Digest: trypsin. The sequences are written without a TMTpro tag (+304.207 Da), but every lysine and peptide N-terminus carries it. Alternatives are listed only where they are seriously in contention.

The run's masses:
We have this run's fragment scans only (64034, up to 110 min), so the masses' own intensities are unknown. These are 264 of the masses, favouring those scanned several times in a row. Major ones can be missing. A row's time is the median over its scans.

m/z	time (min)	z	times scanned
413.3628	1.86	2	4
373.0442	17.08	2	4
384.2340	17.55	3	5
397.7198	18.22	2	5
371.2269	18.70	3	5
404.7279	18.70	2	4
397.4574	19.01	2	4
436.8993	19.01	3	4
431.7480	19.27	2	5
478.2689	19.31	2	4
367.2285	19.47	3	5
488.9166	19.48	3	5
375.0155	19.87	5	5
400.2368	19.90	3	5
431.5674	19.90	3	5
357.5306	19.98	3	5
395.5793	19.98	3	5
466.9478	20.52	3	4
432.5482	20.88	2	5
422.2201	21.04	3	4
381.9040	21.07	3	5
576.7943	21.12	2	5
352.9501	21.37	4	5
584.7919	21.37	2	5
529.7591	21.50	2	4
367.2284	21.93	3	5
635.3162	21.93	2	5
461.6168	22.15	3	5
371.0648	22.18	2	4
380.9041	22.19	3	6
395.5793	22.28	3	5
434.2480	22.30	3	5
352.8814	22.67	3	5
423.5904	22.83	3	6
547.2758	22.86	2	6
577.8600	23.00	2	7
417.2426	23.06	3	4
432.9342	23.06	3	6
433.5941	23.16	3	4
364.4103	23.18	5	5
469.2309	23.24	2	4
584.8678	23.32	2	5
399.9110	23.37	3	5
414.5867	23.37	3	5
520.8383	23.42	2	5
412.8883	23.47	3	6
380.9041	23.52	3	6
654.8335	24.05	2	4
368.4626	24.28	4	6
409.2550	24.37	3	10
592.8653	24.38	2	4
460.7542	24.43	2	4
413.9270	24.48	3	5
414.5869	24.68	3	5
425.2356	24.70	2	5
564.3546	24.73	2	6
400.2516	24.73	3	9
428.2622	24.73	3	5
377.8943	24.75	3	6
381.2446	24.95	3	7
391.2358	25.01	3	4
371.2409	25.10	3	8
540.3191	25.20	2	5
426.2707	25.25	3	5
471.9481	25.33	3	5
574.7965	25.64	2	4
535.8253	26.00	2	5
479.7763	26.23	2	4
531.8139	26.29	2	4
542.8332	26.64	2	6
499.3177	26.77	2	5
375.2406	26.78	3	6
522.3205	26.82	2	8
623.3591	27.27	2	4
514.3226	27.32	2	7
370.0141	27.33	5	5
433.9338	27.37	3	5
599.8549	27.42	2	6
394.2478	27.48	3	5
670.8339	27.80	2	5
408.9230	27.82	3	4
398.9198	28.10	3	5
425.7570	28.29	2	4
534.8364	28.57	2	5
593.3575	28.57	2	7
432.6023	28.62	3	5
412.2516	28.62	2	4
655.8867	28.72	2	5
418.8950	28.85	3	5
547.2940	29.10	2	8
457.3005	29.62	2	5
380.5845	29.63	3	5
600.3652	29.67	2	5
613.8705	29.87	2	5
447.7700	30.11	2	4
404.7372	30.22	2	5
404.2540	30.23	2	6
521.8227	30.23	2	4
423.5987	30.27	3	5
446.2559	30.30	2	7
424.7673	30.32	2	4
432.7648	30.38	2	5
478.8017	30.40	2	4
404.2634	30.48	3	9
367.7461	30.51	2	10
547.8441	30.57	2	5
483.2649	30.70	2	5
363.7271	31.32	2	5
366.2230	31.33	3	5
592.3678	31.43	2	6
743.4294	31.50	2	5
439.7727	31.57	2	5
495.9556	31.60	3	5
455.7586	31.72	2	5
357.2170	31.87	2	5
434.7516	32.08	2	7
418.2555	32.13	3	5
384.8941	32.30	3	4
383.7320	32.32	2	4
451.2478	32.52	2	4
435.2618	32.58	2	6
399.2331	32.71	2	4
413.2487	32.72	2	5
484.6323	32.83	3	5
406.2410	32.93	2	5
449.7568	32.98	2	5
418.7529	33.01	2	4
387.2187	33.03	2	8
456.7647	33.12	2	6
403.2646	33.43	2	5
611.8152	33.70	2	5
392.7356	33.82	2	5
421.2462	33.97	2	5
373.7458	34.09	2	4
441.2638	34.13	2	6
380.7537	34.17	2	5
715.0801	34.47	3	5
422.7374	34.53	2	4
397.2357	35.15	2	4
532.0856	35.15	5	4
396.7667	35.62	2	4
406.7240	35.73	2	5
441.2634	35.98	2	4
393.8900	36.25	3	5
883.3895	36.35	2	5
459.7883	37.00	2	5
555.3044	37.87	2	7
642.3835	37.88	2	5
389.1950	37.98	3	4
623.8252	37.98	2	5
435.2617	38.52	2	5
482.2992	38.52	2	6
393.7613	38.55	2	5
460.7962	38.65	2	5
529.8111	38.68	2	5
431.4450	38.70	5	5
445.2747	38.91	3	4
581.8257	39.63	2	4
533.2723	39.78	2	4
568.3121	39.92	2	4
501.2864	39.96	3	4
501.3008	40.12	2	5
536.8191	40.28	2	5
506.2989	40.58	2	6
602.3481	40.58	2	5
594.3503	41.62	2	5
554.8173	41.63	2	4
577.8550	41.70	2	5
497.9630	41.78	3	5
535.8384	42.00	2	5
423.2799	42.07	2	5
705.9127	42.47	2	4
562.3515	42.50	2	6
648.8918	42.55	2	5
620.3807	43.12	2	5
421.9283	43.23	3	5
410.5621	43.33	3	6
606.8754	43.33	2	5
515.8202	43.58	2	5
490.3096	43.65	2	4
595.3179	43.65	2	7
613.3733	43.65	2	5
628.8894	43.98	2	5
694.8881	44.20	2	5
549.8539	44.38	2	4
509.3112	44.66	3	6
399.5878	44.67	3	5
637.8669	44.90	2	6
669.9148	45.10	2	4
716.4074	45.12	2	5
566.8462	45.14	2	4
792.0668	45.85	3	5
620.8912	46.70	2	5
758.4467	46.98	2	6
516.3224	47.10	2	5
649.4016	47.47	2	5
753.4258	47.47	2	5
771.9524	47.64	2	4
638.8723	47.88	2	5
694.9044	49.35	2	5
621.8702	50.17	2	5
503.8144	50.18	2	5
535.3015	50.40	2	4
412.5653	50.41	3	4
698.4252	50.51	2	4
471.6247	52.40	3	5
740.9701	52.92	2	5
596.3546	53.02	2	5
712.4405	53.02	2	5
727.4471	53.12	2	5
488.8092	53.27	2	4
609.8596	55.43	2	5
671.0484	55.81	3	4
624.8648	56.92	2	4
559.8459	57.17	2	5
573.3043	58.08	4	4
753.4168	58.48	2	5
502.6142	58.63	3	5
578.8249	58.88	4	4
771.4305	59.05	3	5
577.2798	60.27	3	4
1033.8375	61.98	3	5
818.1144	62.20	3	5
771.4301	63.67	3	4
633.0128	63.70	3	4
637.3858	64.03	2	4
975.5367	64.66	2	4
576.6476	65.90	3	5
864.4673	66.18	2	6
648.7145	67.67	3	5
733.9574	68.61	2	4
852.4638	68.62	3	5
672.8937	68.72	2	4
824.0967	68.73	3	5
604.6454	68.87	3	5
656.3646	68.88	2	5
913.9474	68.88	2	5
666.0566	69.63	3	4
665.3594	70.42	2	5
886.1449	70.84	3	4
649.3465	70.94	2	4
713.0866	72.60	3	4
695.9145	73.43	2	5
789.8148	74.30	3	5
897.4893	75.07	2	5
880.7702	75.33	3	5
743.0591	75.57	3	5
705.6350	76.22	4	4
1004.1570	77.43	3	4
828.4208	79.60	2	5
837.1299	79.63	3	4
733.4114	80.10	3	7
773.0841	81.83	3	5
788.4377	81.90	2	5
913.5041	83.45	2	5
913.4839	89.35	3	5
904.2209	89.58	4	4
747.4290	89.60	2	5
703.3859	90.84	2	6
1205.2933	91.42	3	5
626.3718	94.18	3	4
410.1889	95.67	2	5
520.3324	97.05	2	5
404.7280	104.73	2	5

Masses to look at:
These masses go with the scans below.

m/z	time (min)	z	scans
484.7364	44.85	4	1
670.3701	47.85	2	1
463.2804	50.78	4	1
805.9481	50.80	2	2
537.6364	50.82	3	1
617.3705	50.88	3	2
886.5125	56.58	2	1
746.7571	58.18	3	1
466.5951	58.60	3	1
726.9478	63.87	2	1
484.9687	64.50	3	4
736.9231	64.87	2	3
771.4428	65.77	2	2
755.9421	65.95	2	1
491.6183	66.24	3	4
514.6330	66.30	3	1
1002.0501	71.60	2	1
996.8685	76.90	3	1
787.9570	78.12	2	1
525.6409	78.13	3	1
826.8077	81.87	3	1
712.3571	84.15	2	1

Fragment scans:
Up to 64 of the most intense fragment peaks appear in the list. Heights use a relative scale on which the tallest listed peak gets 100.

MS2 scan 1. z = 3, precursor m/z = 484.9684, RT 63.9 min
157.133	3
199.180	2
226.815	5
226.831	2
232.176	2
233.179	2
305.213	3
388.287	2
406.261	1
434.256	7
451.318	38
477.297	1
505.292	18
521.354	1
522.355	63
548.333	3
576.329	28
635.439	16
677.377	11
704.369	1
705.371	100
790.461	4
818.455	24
Identified fragments: 451.318: y1, 522.355: y2, 635.439: y3, 434.256: b1, 505.292: b2, 576.329: b3, 705.371: b4, 818.455: b5, 406.261: a1, 477.297: a2, 548.333: a3, 677.377: a4, 790.461: a5, 305.213: whole tag
Leading candidate: EAAEILAK - 0.99

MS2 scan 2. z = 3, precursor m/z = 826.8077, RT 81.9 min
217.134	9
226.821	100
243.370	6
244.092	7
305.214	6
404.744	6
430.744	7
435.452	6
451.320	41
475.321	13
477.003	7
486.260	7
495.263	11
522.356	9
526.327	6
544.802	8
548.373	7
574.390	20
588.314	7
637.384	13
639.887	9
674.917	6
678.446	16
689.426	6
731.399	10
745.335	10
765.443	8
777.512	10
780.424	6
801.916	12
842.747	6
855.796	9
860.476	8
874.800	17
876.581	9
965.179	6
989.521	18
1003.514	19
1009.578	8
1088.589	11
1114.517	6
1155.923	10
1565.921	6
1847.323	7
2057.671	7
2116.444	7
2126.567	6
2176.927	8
Identified fragments: 451.320: y1, 678.446: y3, 777.512: y4, 876.581: y5, 475.321: b2, 574.390: b3, 860.476: b6, 989.521: b7, 1088.589: b8, 305.214: whole tag
Leading candidate: AVVNGDEVSAENIVVNLK - 0.99

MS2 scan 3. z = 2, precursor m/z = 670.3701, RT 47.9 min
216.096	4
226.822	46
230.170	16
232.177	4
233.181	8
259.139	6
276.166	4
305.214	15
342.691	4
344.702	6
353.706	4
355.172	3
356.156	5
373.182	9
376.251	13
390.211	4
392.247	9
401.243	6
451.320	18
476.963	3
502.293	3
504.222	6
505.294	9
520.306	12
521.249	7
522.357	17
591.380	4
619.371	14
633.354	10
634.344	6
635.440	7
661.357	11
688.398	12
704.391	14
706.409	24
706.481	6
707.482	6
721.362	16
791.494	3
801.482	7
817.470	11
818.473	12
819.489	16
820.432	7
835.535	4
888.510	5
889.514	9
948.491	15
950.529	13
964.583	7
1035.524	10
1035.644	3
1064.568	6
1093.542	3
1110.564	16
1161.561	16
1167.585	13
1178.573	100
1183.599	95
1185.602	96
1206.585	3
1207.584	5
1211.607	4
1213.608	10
Identified fragments: 276.166: y2, 390.211: y3, 521.249: y4, 721.362: y6, 820.432: y7, 948.491: y8, 392.247: b1, 520.306: b2, 619.371: b3, 706.409: b4, 819.489: b5, 950.529: b6, 1064.568: b7, 259.139: y2-17, 373.182: y3-17, 504.222: y4-17, 502.293: b2-18, 688.398: b4-18, 801.482: b5-18, 591.380: a3, 791.494: a5, 661.357: prec-18(2+), 305.214: whole tag
Leading candidate: SQVSIMNTR - 0.65 or SQVSLMNTR - 0.35
These differ only by I and L, which have the same mass.

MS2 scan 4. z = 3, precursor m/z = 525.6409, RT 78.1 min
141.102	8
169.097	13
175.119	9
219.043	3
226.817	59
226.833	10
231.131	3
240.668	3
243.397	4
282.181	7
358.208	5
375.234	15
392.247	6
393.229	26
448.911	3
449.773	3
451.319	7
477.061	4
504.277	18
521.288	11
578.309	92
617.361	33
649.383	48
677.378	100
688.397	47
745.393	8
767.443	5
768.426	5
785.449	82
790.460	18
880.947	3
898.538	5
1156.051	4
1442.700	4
Identified fragments: 175.119: y1, 375.234: y3, 504.277: y4, 617.361: y5, 688.397: y6, 785.449: y7, 393.229: y7(2+), 898.538: y8, 449.773: y8(2+), 392.247: b1, 521.288: b2, 578.309: b3, 677.378: b4, 790.460: b5, 358.208: y3-17, 767.443: y7-18, 768.426: y7-17, 649.383: a4, 141.102: PA-28 internal, 169.097: PA internal, 282.181: LPA internal
Leading candidate: SEGVLPAIESLR - 0.99

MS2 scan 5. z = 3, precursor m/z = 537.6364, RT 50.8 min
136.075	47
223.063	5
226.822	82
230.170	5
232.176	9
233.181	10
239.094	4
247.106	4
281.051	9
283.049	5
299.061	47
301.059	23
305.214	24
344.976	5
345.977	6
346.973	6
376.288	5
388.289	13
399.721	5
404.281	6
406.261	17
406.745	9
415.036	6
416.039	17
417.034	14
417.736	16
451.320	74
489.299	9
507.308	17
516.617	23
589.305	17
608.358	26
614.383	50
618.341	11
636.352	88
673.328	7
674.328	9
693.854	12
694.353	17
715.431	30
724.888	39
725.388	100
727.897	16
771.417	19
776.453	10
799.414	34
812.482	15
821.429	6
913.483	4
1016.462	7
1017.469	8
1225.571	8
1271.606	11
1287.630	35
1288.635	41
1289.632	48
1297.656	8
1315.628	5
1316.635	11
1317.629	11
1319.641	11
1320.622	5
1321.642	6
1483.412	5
Identified fragments: 451.320: y1, 614.383: y2, 715.431: y3, 812.482: y4, 406.745: y4(2+), 406.261: b1, 507.308: b2, 636.352: b3, 799.414: b4, 489.299: b2-18, 618.341: b3-18, 608.358: a3, 771.417: a4, 136.075: imm. Y, 305.214: whole tag
Leading candidate: TTEYPTYK - 0.99

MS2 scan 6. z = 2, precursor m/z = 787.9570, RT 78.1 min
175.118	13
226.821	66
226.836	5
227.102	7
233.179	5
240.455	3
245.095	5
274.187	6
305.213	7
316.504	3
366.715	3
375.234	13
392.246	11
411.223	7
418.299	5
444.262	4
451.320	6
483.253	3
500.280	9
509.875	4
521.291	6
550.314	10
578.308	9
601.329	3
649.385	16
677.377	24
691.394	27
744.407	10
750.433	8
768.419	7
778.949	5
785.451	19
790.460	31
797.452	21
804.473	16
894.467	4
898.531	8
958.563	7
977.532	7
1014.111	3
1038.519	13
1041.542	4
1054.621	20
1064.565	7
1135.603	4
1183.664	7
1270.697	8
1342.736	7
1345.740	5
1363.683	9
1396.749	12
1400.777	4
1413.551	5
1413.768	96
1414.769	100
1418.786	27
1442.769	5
The same neutral mass as scan 4, in a different charge state and at about the same time. The peaks in common include scan 4's b2, b3, b4, b5, y1, y3, y7 and y8.
Identified fragments: 175.118: y1, 375.234: y3, 785.451: y7, 898.531: y8, 1054.621: y10, 1183.664: y11, 392.246: b1, 521.291: b2, 578.308: b3, 677.377: b4, 790.460: b5, 1400.777: b11, 768.419: y7-17, 550.314: a3, 778.949: prec-18(2+), 411.223: PAIE internal, 305.213: whole tag
Leading candidate: SEGVLPAIESLR - 0.99
Probable second peptide in the scan: SGTVTFTPEVGSAAFETSLR, charge 3, m/z 787.75; its peaks: 649.385: b4, 750.433: b5, 894.467: y8, 1038.519: y10, 1363.683: y13

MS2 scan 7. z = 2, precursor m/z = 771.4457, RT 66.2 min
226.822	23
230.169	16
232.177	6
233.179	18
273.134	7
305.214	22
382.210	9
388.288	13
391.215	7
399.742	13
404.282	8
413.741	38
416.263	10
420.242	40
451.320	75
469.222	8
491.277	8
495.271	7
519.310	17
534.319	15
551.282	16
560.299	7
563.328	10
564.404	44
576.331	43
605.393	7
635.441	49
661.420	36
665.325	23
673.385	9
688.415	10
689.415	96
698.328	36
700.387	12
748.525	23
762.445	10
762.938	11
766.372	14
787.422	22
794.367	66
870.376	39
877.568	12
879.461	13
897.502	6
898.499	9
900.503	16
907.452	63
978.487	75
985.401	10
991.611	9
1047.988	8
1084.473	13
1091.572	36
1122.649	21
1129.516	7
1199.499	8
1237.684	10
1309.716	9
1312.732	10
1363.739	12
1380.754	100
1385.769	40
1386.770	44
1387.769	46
Identified fragments: 451.320: y1, 564.404: y2, 635.441: y3, 748.525: y4, 877.568: y5, 991.611: y6, 1122.649: y7, 420.242: b1, 551.282: b2, 665.325: b3, 794.367: b4, 907.452: b5, 978.487: b6, 1091.572: b7, 766.372: a4, 879.461: a5, 762.445: prec-18(2+), 762.938: prec-17(2+), 305.214: whole tag
Leading candidate: DMNELALK - 0.99
Probable second peptide in the scan: VDGLHYFSDNKDVDGDQTYMR, charge 4, m/z 771.63; its peaks: 469.222: y3, 519.310: b2, 576.331: b3, 689.415: b4, 698.328: y5, 870.376: y7, 985.401: y8, 1084.473: y9, 1199.499: y10

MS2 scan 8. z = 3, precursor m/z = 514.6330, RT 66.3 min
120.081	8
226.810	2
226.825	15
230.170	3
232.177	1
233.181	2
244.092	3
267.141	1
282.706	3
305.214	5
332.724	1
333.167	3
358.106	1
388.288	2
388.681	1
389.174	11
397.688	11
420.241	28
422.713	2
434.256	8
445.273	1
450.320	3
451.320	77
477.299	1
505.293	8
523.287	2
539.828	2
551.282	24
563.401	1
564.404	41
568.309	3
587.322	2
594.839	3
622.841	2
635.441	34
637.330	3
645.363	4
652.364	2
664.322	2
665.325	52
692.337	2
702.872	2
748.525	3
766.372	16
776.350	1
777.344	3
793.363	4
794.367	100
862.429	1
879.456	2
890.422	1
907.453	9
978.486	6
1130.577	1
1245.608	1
The same neutral mass as scan 7, at another charge and at about the same time. Recurring here: that scan's b3, b4, b5, b6, y1, y2, y3 and y4.
Identified fragments: 451.320: y1, 564.404: y2, 282.706: y2(2+), 635.441: y3, 748.525: y4, 420.241: b1, 551.282: b2, 665.325: b3, 794.367: b4, 907.453: b5, 978.486: b6, 776.350: b4-18, 777.344: b4-17, 890.422: b5-17, 523.287: a2, 637.330: a3, 766.372: a4, 879.456: a5, 244.092: NE internal, 305.214: whole tag
Leading candidate: DMNELALK - 0.99

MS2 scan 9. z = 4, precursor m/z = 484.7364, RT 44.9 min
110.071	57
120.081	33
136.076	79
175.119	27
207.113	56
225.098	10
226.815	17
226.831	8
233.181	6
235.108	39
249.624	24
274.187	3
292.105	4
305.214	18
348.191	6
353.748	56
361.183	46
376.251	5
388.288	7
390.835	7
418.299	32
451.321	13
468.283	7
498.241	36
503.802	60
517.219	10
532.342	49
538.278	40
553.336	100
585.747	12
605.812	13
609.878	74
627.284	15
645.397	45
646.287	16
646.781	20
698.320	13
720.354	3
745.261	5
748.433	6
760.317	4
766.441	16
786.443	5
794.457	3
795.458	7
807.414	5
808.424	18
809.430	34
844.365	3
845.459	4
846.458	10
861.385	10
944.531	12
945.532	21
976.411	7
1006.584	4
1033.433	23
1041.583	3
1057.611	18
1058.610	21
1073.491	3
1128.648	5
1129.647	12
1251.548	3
Identified fragments: 175.119: y1, 361.183: y3, 498.241: y4, 249.624: y4(2+), 627.284: y5, 698.320: y6, 861.385: y7, 976.411: y8, 1033.433: y9, 517.219: y9(2+), 585.747: y10(2+), 390.835: y10(3+), 418.299: b1, 532.342: b2, 766.441: b4, 538.278: b7(2+), 844.365: y7-17, 748.433: b4-18, 207.113: FS-28 internal, 225.098: SH internal, 235.108: FS internal, 110.071: imm. H, 120.081: imm. F, 136.076: imm. Y, 305.214: whole tag
Leading candidate: LNFSHGDYAEHGQ[Deamidated]R - 0.95

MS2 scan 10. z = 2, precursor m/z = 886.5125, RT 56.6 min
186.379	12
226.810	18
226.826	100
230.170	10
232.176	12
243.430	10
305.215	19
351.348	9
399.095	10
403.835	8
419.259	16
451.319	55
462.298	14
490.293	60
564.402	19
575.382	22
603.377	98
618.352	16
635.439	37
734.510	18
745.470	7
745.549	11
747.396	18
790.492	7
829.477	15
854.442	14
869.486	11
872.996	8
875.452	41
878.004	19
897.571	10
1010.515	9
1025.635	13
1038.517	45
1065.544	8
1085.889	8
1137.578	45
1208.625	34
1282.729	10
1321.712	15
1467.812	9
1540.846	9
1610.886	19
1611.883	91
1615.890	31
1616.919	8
Identified fragments: 451.319: y1, 564.402: y2, 635.439: y3, 734.510: y4, 897.571: y5, 1025.635: y6, 1282.729: y8, 490.293: b2, 618.352: b3, 747.396: b4, 875.452: b5, 1038.517: b6, 1137.578: b7, 1208.625: b8, 1321.712: b9, 462.298: a2, 1010.515: a6, 878.004: prec-17(2+), 305.215: whole tag
Leading candidate: GQQEQYVALK - 0.99

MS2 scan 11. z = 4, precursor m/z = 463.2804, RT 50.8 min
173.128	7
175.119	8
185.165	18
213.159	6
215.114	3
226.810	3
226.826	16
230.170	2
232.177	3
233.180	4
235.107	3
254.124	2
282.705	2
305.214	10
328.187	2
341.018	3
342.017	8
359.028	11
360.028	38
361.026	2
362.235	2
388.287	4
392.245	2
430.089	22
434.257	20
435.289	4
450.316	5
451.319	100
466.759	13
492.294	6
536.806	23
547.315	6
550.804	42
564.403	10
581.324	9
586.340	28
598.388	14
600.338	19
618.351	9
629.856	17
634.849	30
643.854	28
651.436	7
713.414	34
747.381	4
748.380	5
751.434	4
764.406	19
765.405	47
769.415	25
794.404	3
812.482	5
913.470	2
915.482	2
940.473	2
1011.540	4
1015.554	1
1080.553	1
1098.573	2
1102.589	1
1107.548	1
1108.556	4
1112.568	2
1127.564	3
Identified fragments: 451.319: y1, 564.403: y2, 282.705: y2(2+), 651.436: y3, 434.257: b1, 466.759: b5(2+), 550.804: b7(2+), 600.338: b8(2+), 643.854: b9(2+), 915.482: b5-17, 634.849: b9-18(2+), 305.214: whole tag
Leading candidate: EVENRPAVSLK - 0.99

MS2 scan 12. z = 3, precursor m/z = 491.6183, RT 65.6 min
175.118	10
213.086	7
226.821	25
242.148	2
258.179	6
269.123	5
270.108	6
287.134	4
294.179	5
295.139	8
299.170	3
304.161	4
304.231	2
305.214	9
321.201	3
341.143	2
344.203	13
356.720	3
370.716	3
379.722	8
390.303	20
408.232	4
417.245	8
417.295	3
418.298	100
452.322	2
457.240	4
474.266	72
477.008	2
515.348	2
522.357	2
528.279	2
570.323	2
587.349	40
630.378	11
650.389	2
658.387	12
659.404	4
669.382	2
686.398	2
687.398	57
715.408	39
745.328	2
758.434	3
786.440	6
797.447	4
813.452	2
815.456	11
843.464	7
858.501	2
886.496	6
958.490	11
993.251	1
Identified fragments: 175.118: y1, 304.161: y2, 417.245: y3, 474.266: y4, 587.349: y5, 294.179: y5(2+), 658.387: y6, 715.408: y7, 786.440: y8, 843.464: y9, 958.490: y10, 528.279: y11(2+), 418.298: b1, 515.348: b2, 630.378: b3, 687.398: b4, 758.434: b5, 815.456: b6, 886.496: b7, 287.134: y2-17, 457.240: y4-17, 570.323: y5-17, 669.382: b4-18, 797.447: b6-18, 390.303: a1, 659.404: a4, 858.501: a7, 213.086: PN[Deamidated] internal, 242.148: GAL internal, 270.108: PN[Deamidated]G internal, 299.170: GALG internal, 341.143: PN[Deamidated]GA internal, 305.214: whole tag
Leading candidate: LPN[Deamidated]GAGALGIER - 0.99

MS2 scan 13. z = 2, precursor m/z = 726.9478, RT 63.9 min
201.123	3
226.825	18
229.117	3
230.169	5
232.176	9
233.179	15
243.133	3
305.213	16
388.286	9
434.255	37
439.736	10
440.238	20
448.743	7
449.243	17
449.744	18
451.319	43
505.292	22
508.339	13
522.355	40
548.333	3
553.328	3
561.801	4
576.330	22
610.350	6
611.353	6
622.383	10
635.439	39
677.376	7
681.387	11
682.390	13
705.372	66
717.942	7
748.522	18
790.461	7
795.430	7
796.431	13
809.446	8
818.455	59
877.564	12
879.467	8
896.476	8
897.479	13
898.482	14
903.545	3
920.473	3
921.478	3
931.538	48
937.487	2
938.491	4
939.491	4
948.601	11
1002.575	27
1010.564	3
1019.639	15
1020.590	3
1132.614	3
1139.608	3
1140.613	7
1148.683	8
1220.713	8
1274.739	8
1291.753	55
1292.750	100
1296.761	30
The same neutral mass as scan 1, at another charge and at about the same time. The peaks in common include that scan's b1, b2, b3, b4, b5, y1, y2 and y3.
Identified fragments: 451.319: y1, 522.355: y2, 635.439: y3, 748.522: y4, 877.564: y5, 948.601: y6, 1019.639: y7, 434.255: b1, 505.292: b2, 576.330: b3, 705.372: b4, 818.455: b5, 931.538: b6, 1002.575: b7, 548.333: a3, 677.376: a4, 790.461: a5, 903.545: a6, 717.942: prec-18(2+), 243.133: EI internal, 305.213: whole tag
Leading candidate: EAAEILAK - 0.99
Probable second peptide in the scan: FTGANTLEVEGENGK, charge 3, m/z 725.39; its peaks: 508.339: y2, 553.328: b2, 610.350: b3, 622.383: y3, 681.387: b4, 795.430: b5, 896.476: b6, 937.487: y6

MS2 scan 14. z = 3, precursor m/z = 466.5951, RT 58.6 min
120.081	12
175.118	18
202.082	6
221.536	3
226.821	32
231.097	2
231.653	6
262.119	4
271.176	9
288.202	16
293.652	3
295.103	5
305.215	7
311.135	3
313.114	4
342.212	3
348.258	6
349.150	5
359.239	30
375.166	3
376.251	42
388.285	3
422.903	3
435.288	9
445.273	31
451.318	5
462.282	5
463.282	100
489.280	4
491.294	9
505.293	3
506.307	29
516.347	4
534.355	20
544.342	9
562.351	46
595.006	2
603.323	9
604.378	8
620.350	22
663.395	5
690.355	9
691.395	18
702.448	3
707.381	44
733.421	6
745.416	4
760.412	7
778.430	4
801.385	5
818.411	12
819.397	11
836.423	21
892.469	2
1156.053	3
Identified fragments: 175.118: y1, 288.202: y2, 359.239: y3, 506.307: y4, 620.350: y5, 707.381: y6, 836.423: y7, 376.251: b1, 463.282: b2, 562.351: b3, 691.395: b4, 778.430: b5, 892.469: b6, 271.176: y2-17, 342.212: y3-17, 489.280: y4-17, 603.323: y5-17, 690.355: y6-17, 818.411: y7-18, 819.397: y7-17, 445.273: b2-18, 544.342: b3-18, 760.412: b5-18, 348.258: a1, 435.288: a2, 534.355: a3, 663.395: a4, 202.082: SN internal, 262.119: NF internal, 349.150: SNF internal, 120.081: imm. F, 305.215: whole tag
Leading candidate: ASVESNFALR - 0.99

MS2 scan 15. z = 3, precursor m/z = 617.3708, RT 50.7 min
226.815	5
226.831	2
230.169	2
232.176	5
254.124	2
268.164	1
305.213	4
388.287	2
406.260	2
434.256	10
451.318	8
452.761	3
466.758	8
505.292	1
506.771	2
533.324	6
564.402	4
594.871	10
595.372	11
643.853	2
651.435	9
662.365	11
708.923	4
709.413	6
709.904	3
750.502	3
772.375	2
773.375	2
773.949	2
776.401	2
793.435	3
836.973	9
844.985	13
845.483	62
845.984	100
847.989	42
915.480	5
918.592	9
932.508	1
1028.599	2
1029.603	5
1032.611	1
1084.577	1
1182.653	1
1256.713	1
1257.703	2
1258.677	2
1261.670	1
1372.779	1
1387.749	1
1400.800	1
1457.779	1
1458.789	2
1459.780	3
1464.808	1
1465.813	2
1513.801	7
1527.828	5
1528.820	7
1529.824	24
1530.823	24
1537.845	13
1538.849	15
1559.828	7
The same neutral mass as scan 11, in a different charge state and at about the same time. Shared peaks include that scan's b1, b5(2+), b9(2+), y1, y2 and y3.
Identified fragments: 451.318: y1, 564.402: y2, 651.435: y3, 750.502: y4, 918.592: y6, 594.871: y8(2+), 708.923: y10(2+), 434.256: b1, 533.324: b2, 662.365: b3, 776.401: b4, 932.508: b5, 466.758: b5(2+), 643.853: b9(2+), 915.480: b5-17, 506.771: b6-17(2+), 406.260: a1, 305.213: whole tag, 595.372: y8(2+) 13C
Leading candidate: EVENRPAVSLK - 0.99

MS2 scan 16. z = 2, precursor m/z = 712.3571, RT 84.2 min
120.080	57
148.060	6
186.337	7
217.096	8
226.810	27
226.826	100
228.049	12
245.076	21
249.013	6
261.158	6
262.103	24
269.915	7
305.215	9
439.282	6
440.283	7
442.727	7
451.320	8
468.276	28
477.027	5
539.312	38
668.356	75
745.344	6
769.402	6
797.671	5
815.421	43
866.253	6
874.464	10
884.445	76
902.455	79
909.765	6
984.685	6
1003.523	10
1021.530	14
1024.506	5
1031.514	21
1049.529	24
Identified fragments: 148.060: y1, 262.103: y2, 468.276: b1, 539.312: b2, 668.356: b3, 815.421: b4, 902.455: b5, 1049.529: b6, 245.076: y2-17, 884.445: b5-18, 1031.514: b6-18, 440.283: a1, 874.464: a5, 1021.530: a6, 261.158: FI internal, 120.080: imm. F, 305.215: whole tag
Leading candidate: YAEFSFINE - 0.99

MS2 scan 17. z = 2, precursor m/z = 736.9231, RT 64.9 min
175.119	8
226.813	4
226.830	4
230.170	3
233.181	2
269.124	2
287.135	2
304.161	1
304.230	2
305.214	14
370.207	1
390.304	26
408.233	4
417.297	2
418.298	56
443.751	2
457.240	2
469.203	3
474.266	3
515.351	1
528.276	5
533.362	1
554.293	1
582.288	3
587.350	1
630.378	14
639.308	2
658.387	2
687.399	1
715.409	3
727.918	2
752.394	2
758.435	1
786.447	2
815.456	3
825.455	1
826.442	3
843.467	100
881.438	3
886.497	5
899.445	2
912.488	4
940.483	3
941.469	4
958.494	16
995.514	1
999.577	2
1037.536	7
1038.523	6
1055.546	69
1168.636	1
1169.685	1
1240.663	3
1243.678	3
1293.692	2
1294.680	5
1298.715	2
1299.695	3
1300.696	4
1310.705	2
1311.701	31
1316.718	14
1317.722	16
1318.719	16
Same neutral mass as scan 12, in a different charge state. The peaks in common include that scan's y4, y5, y6, y7, y8, y9, y10 and y11(2+).
Identified fragments: 175.119: y1, 304.161: y2, 474.266: y4, 587.350: y5, 658.387: y6, 715.409: y7, 786.447: y8, 843.467: y9, 958.494: y10, 1055.546: y11, 528.276: y11(2+), 418.298: b1, 515.351: b2, 630.378: b3, 687.399: b4, 758.435: b5, 815.456: b6, 886.497: b7, 999.577: b8, 1169.685: b10, 1298.715: b11, 287.135: y2-17, 457.240: y4-17, 825.455: y9-18, 826.442: y9-17, 940.483: y10-18, 941.469: y10-17, 1037.536: y11-18, 1038.523: y11-17, 390.304: a1, 727.918: prec-18(2+), 469.203: PN[Deamidated]GAGA internal, 305.214: whole tag
Leading candidate: LPN[Deamidated]GAGALGIER - 0.99

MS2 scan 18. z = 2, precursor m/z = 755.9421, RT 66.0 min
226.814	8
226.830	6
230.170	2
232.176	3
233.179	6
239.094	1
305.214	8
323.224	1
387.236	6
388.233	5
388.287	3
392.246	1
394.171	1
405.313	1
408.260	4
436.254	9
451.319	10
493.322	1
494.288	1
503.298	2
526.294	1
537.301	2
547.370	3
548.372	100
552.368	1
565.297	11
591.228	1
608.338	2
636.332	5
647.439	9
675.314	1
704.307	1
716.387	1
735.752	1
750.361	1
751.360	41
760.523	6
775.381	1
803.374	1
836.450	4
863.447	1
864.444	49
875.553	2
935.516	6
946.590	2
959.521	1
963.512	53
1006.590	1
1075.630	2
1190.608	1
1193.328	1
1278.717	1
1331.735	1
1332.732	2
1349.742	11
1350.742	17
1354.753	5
Identified fragments: 451.319: y1, 548.372: y2, 647.439: y3, 760.523: y4, 875.553: y5, 946.590: y6, 1075.630: y7, 436.254: b1, 565.297: b2, 636.332: b3, 751.360: b4, 864.444: b5, 963.512: b6, 408.260: a1, 537.301: a2, 608.338: a3, 836.450: a5, 935.516: a6, 305.214: whole tag
Leading candidate: MEADLVPK - 0.99

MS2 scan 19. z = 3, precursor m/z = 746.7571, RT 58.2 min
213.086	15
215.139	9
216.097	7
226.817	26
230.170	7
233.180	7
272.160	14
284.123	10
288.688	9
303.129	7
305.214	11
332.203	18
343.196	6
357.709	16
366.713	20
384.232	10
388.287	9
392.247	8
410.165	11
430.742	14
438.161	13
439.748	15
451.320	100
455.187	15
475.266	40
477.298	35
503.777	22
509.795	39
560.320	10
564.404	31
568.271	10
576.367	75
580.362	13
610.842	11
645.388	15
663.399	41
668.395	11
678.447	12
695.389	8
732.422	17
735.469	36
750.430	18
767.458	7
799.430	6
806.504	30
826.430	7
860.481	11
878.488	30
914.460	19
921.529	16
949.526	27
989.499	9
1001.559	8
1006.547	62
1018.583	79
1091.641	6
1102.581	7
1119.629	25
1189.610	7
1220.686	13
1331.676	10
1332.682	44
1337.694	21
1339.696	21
Identified fragments: 451.320: y1, 564.404: y2, 678.447: y3, 735.469: y4, 806.504: y5, 921.529: y6, 1018.583: y7, 509.795: y7(2+), 560.320: y8(2+), 477.298: b2, 576.367: b3, 663.399: b4, 750.430: b5, 878.488: b6, 949.526: b7, 1006.547: b8, 1119.629: b9, 1220.686: b10, 1001.559: y7-17, 645.388: b4-18, 732.422: b5-18, 860.481: b6-18, 1091.641: a9, 213.086: PD internal, 215.139: LT internal, 216.097: SQ internal, 272.160: GLT internal, 284.123: PDA internal, 303.129: SSQ internal, 343.196: AGLT internal, 455.187: PDAGN internal, 568.271: PDAGNI internal, 305.214: whole tag
Leading candidate: TAVSSQAGLTPDAGNIK - 0.99
Probable second peptide in the scan: SLYMDEK, charge 2, m/z 747.41; its peaks: 580.362: y2, 668.395: b3, 695.389: y3, 799.430: b4, 826.430: y4, 914.460: b5, 989.499: y5, 1102.581: y6

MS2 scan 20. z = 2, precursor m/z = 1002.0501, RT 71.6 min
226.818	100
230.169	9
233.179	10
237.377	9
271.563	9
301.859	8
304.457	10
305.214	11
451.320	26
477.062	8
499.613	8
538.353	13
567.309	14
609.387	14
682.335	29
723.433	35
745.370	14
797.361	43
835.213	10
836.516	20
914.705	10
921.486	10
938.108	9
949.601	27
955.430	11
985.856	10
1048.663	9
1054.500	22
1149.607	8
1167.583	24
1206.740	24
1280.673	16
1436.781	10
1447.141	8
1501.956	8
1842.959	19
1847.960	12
Identified fragments: 451.320: y1, 538.353: y2, 609.387: y3, 723.433: y4, 836.516: y5, 949.601: y6, 1048.663: y7, 1206.740: y9, 1436.781: y11, 567.309: b2, 682.335: b3, 797.361: b4, 955.430: b6, 1054.500: b7, 1167.583: b8, 1280.673: b9, 305.214: whole tag
Leading candidate: FDDN[Deamidated]SAVLINASK - 0.99

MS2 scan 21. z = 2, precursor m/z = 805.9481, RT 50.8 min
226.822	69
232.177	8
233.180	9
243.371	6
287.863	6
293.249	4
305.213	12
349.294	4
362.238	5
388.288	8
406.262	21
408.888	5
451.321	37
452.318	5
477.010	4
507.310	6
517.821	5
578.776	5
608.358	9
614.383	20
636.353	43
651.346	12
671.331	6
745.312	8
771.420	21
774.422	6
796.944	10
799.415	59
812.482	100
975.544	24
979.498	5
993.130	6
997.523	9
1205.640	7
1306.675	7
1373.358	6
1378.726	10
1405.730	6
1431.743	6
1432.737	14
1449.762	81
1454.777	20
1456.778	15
The same neutral mass as scan 5, in a different charge state and at about the same time. Shared peaks include that scan's b1, b2, b3, b4, y1, y2 and y4.
Identified fragments: 451.321: y1, 614.383: y2, 812.482: y4, 975.544: y5, 1205.640: y7, 406.262: b1, 507.310: b2, 636.353: b3, 799.415: b4, 997.523: b6, 979.498: b6-18, 608.358: a3, 771.420: a4, 796.944: prec-18(2+), 305.213: whole tag
Leading candidate: TTEYPTYK - 0.99

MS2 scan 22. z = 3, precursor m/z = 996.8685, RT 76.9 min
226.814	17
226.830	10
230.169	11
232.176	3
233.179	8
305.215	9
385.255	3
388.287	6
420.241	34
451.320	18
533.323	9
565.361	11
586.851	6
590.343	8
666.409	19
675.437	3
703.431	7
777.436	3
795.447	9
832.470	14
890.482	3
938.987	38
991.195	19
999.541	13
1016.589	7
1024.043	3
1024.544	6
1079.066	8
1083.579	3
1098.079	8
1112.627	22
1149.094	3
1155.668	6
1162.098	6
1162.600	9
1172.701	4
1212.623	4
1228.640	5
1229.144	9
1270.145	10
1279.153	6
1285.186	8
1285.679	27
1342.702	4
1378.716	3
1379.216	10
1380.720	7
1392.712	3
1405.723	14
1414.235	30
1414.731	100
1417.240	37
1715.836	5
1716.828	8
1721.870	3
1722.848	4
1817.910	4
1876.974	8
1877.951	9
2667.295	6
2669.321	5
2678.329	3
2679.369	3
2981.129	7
Identified fragments: 451.320: y1, 565.361: y2, 666.409: y3, 795.447: y4, 999.541: y6, 1112.627: y7, 1079.066: y17(2+), 1228.640: y20(2+), 1285.186: y21(2+), 420.241: b1, 533.323: b2, 590.343: b3, 703.431: b4, 832.470: b5, 1016.589: b7, 1172.701: b8, 586.851: b8(2+), 1876.974: b15, 938.987: b15(2+), 1024.043: b17(2+), 1162.098: b19(2+), 1212.623: b20(2+), 777.436: y4-18, 1155.668: b8-17, 675.437: a4, 991.195: prec-17(3+), 305.215: whole tag, 1024.544: b17(2+) 13C, 1162.600: b19(2+) 13C, 1229.144: y20(2+) 13C
Leading candidate: DIGIEAIRPNGYTGDIGFETNK - 0.99

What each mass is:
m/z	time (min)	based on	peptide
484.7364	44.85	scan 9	LNFSHGDYAEHGQ[Deamidated]R
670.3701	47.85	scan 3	SQVSIMNTR (I or L uncertain)
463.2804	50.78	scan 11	EVENRPAVSLK
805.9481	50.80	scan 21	TTEYPTYK
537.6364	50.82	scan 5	TTEYPTYK
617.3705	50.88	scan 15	EVENRPAVSLK
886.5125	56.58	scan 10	GQQEQYVALK
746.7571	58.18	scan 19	TAVSSQAGLTPDAGNIK
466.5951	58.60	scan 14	ASVESNFALR
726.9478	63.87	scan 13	EAAEILAK
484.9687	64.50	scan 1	EAAEILAK
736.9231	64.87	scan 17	LPN[Deamidated]GAGALGIER
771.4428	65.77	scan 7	DMNELALK
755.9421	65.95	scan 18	MEADLVPK
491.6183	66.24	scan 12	LPN[Deamidated]GAGALGIER
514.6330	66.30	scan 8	DMNELALK
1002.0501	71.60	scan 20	FDDN[Deamidated]SAVLINASK
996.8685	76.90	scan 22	DIGIEAIRPNGYTGDIGFETNK
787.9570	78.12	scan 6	SEGVLPAIESLR
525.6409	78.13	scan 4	SEGVLPAIESLR
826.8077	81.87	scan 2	AVVNGDEVSAENIVVNLK
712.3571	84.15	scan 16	YAEFSFINE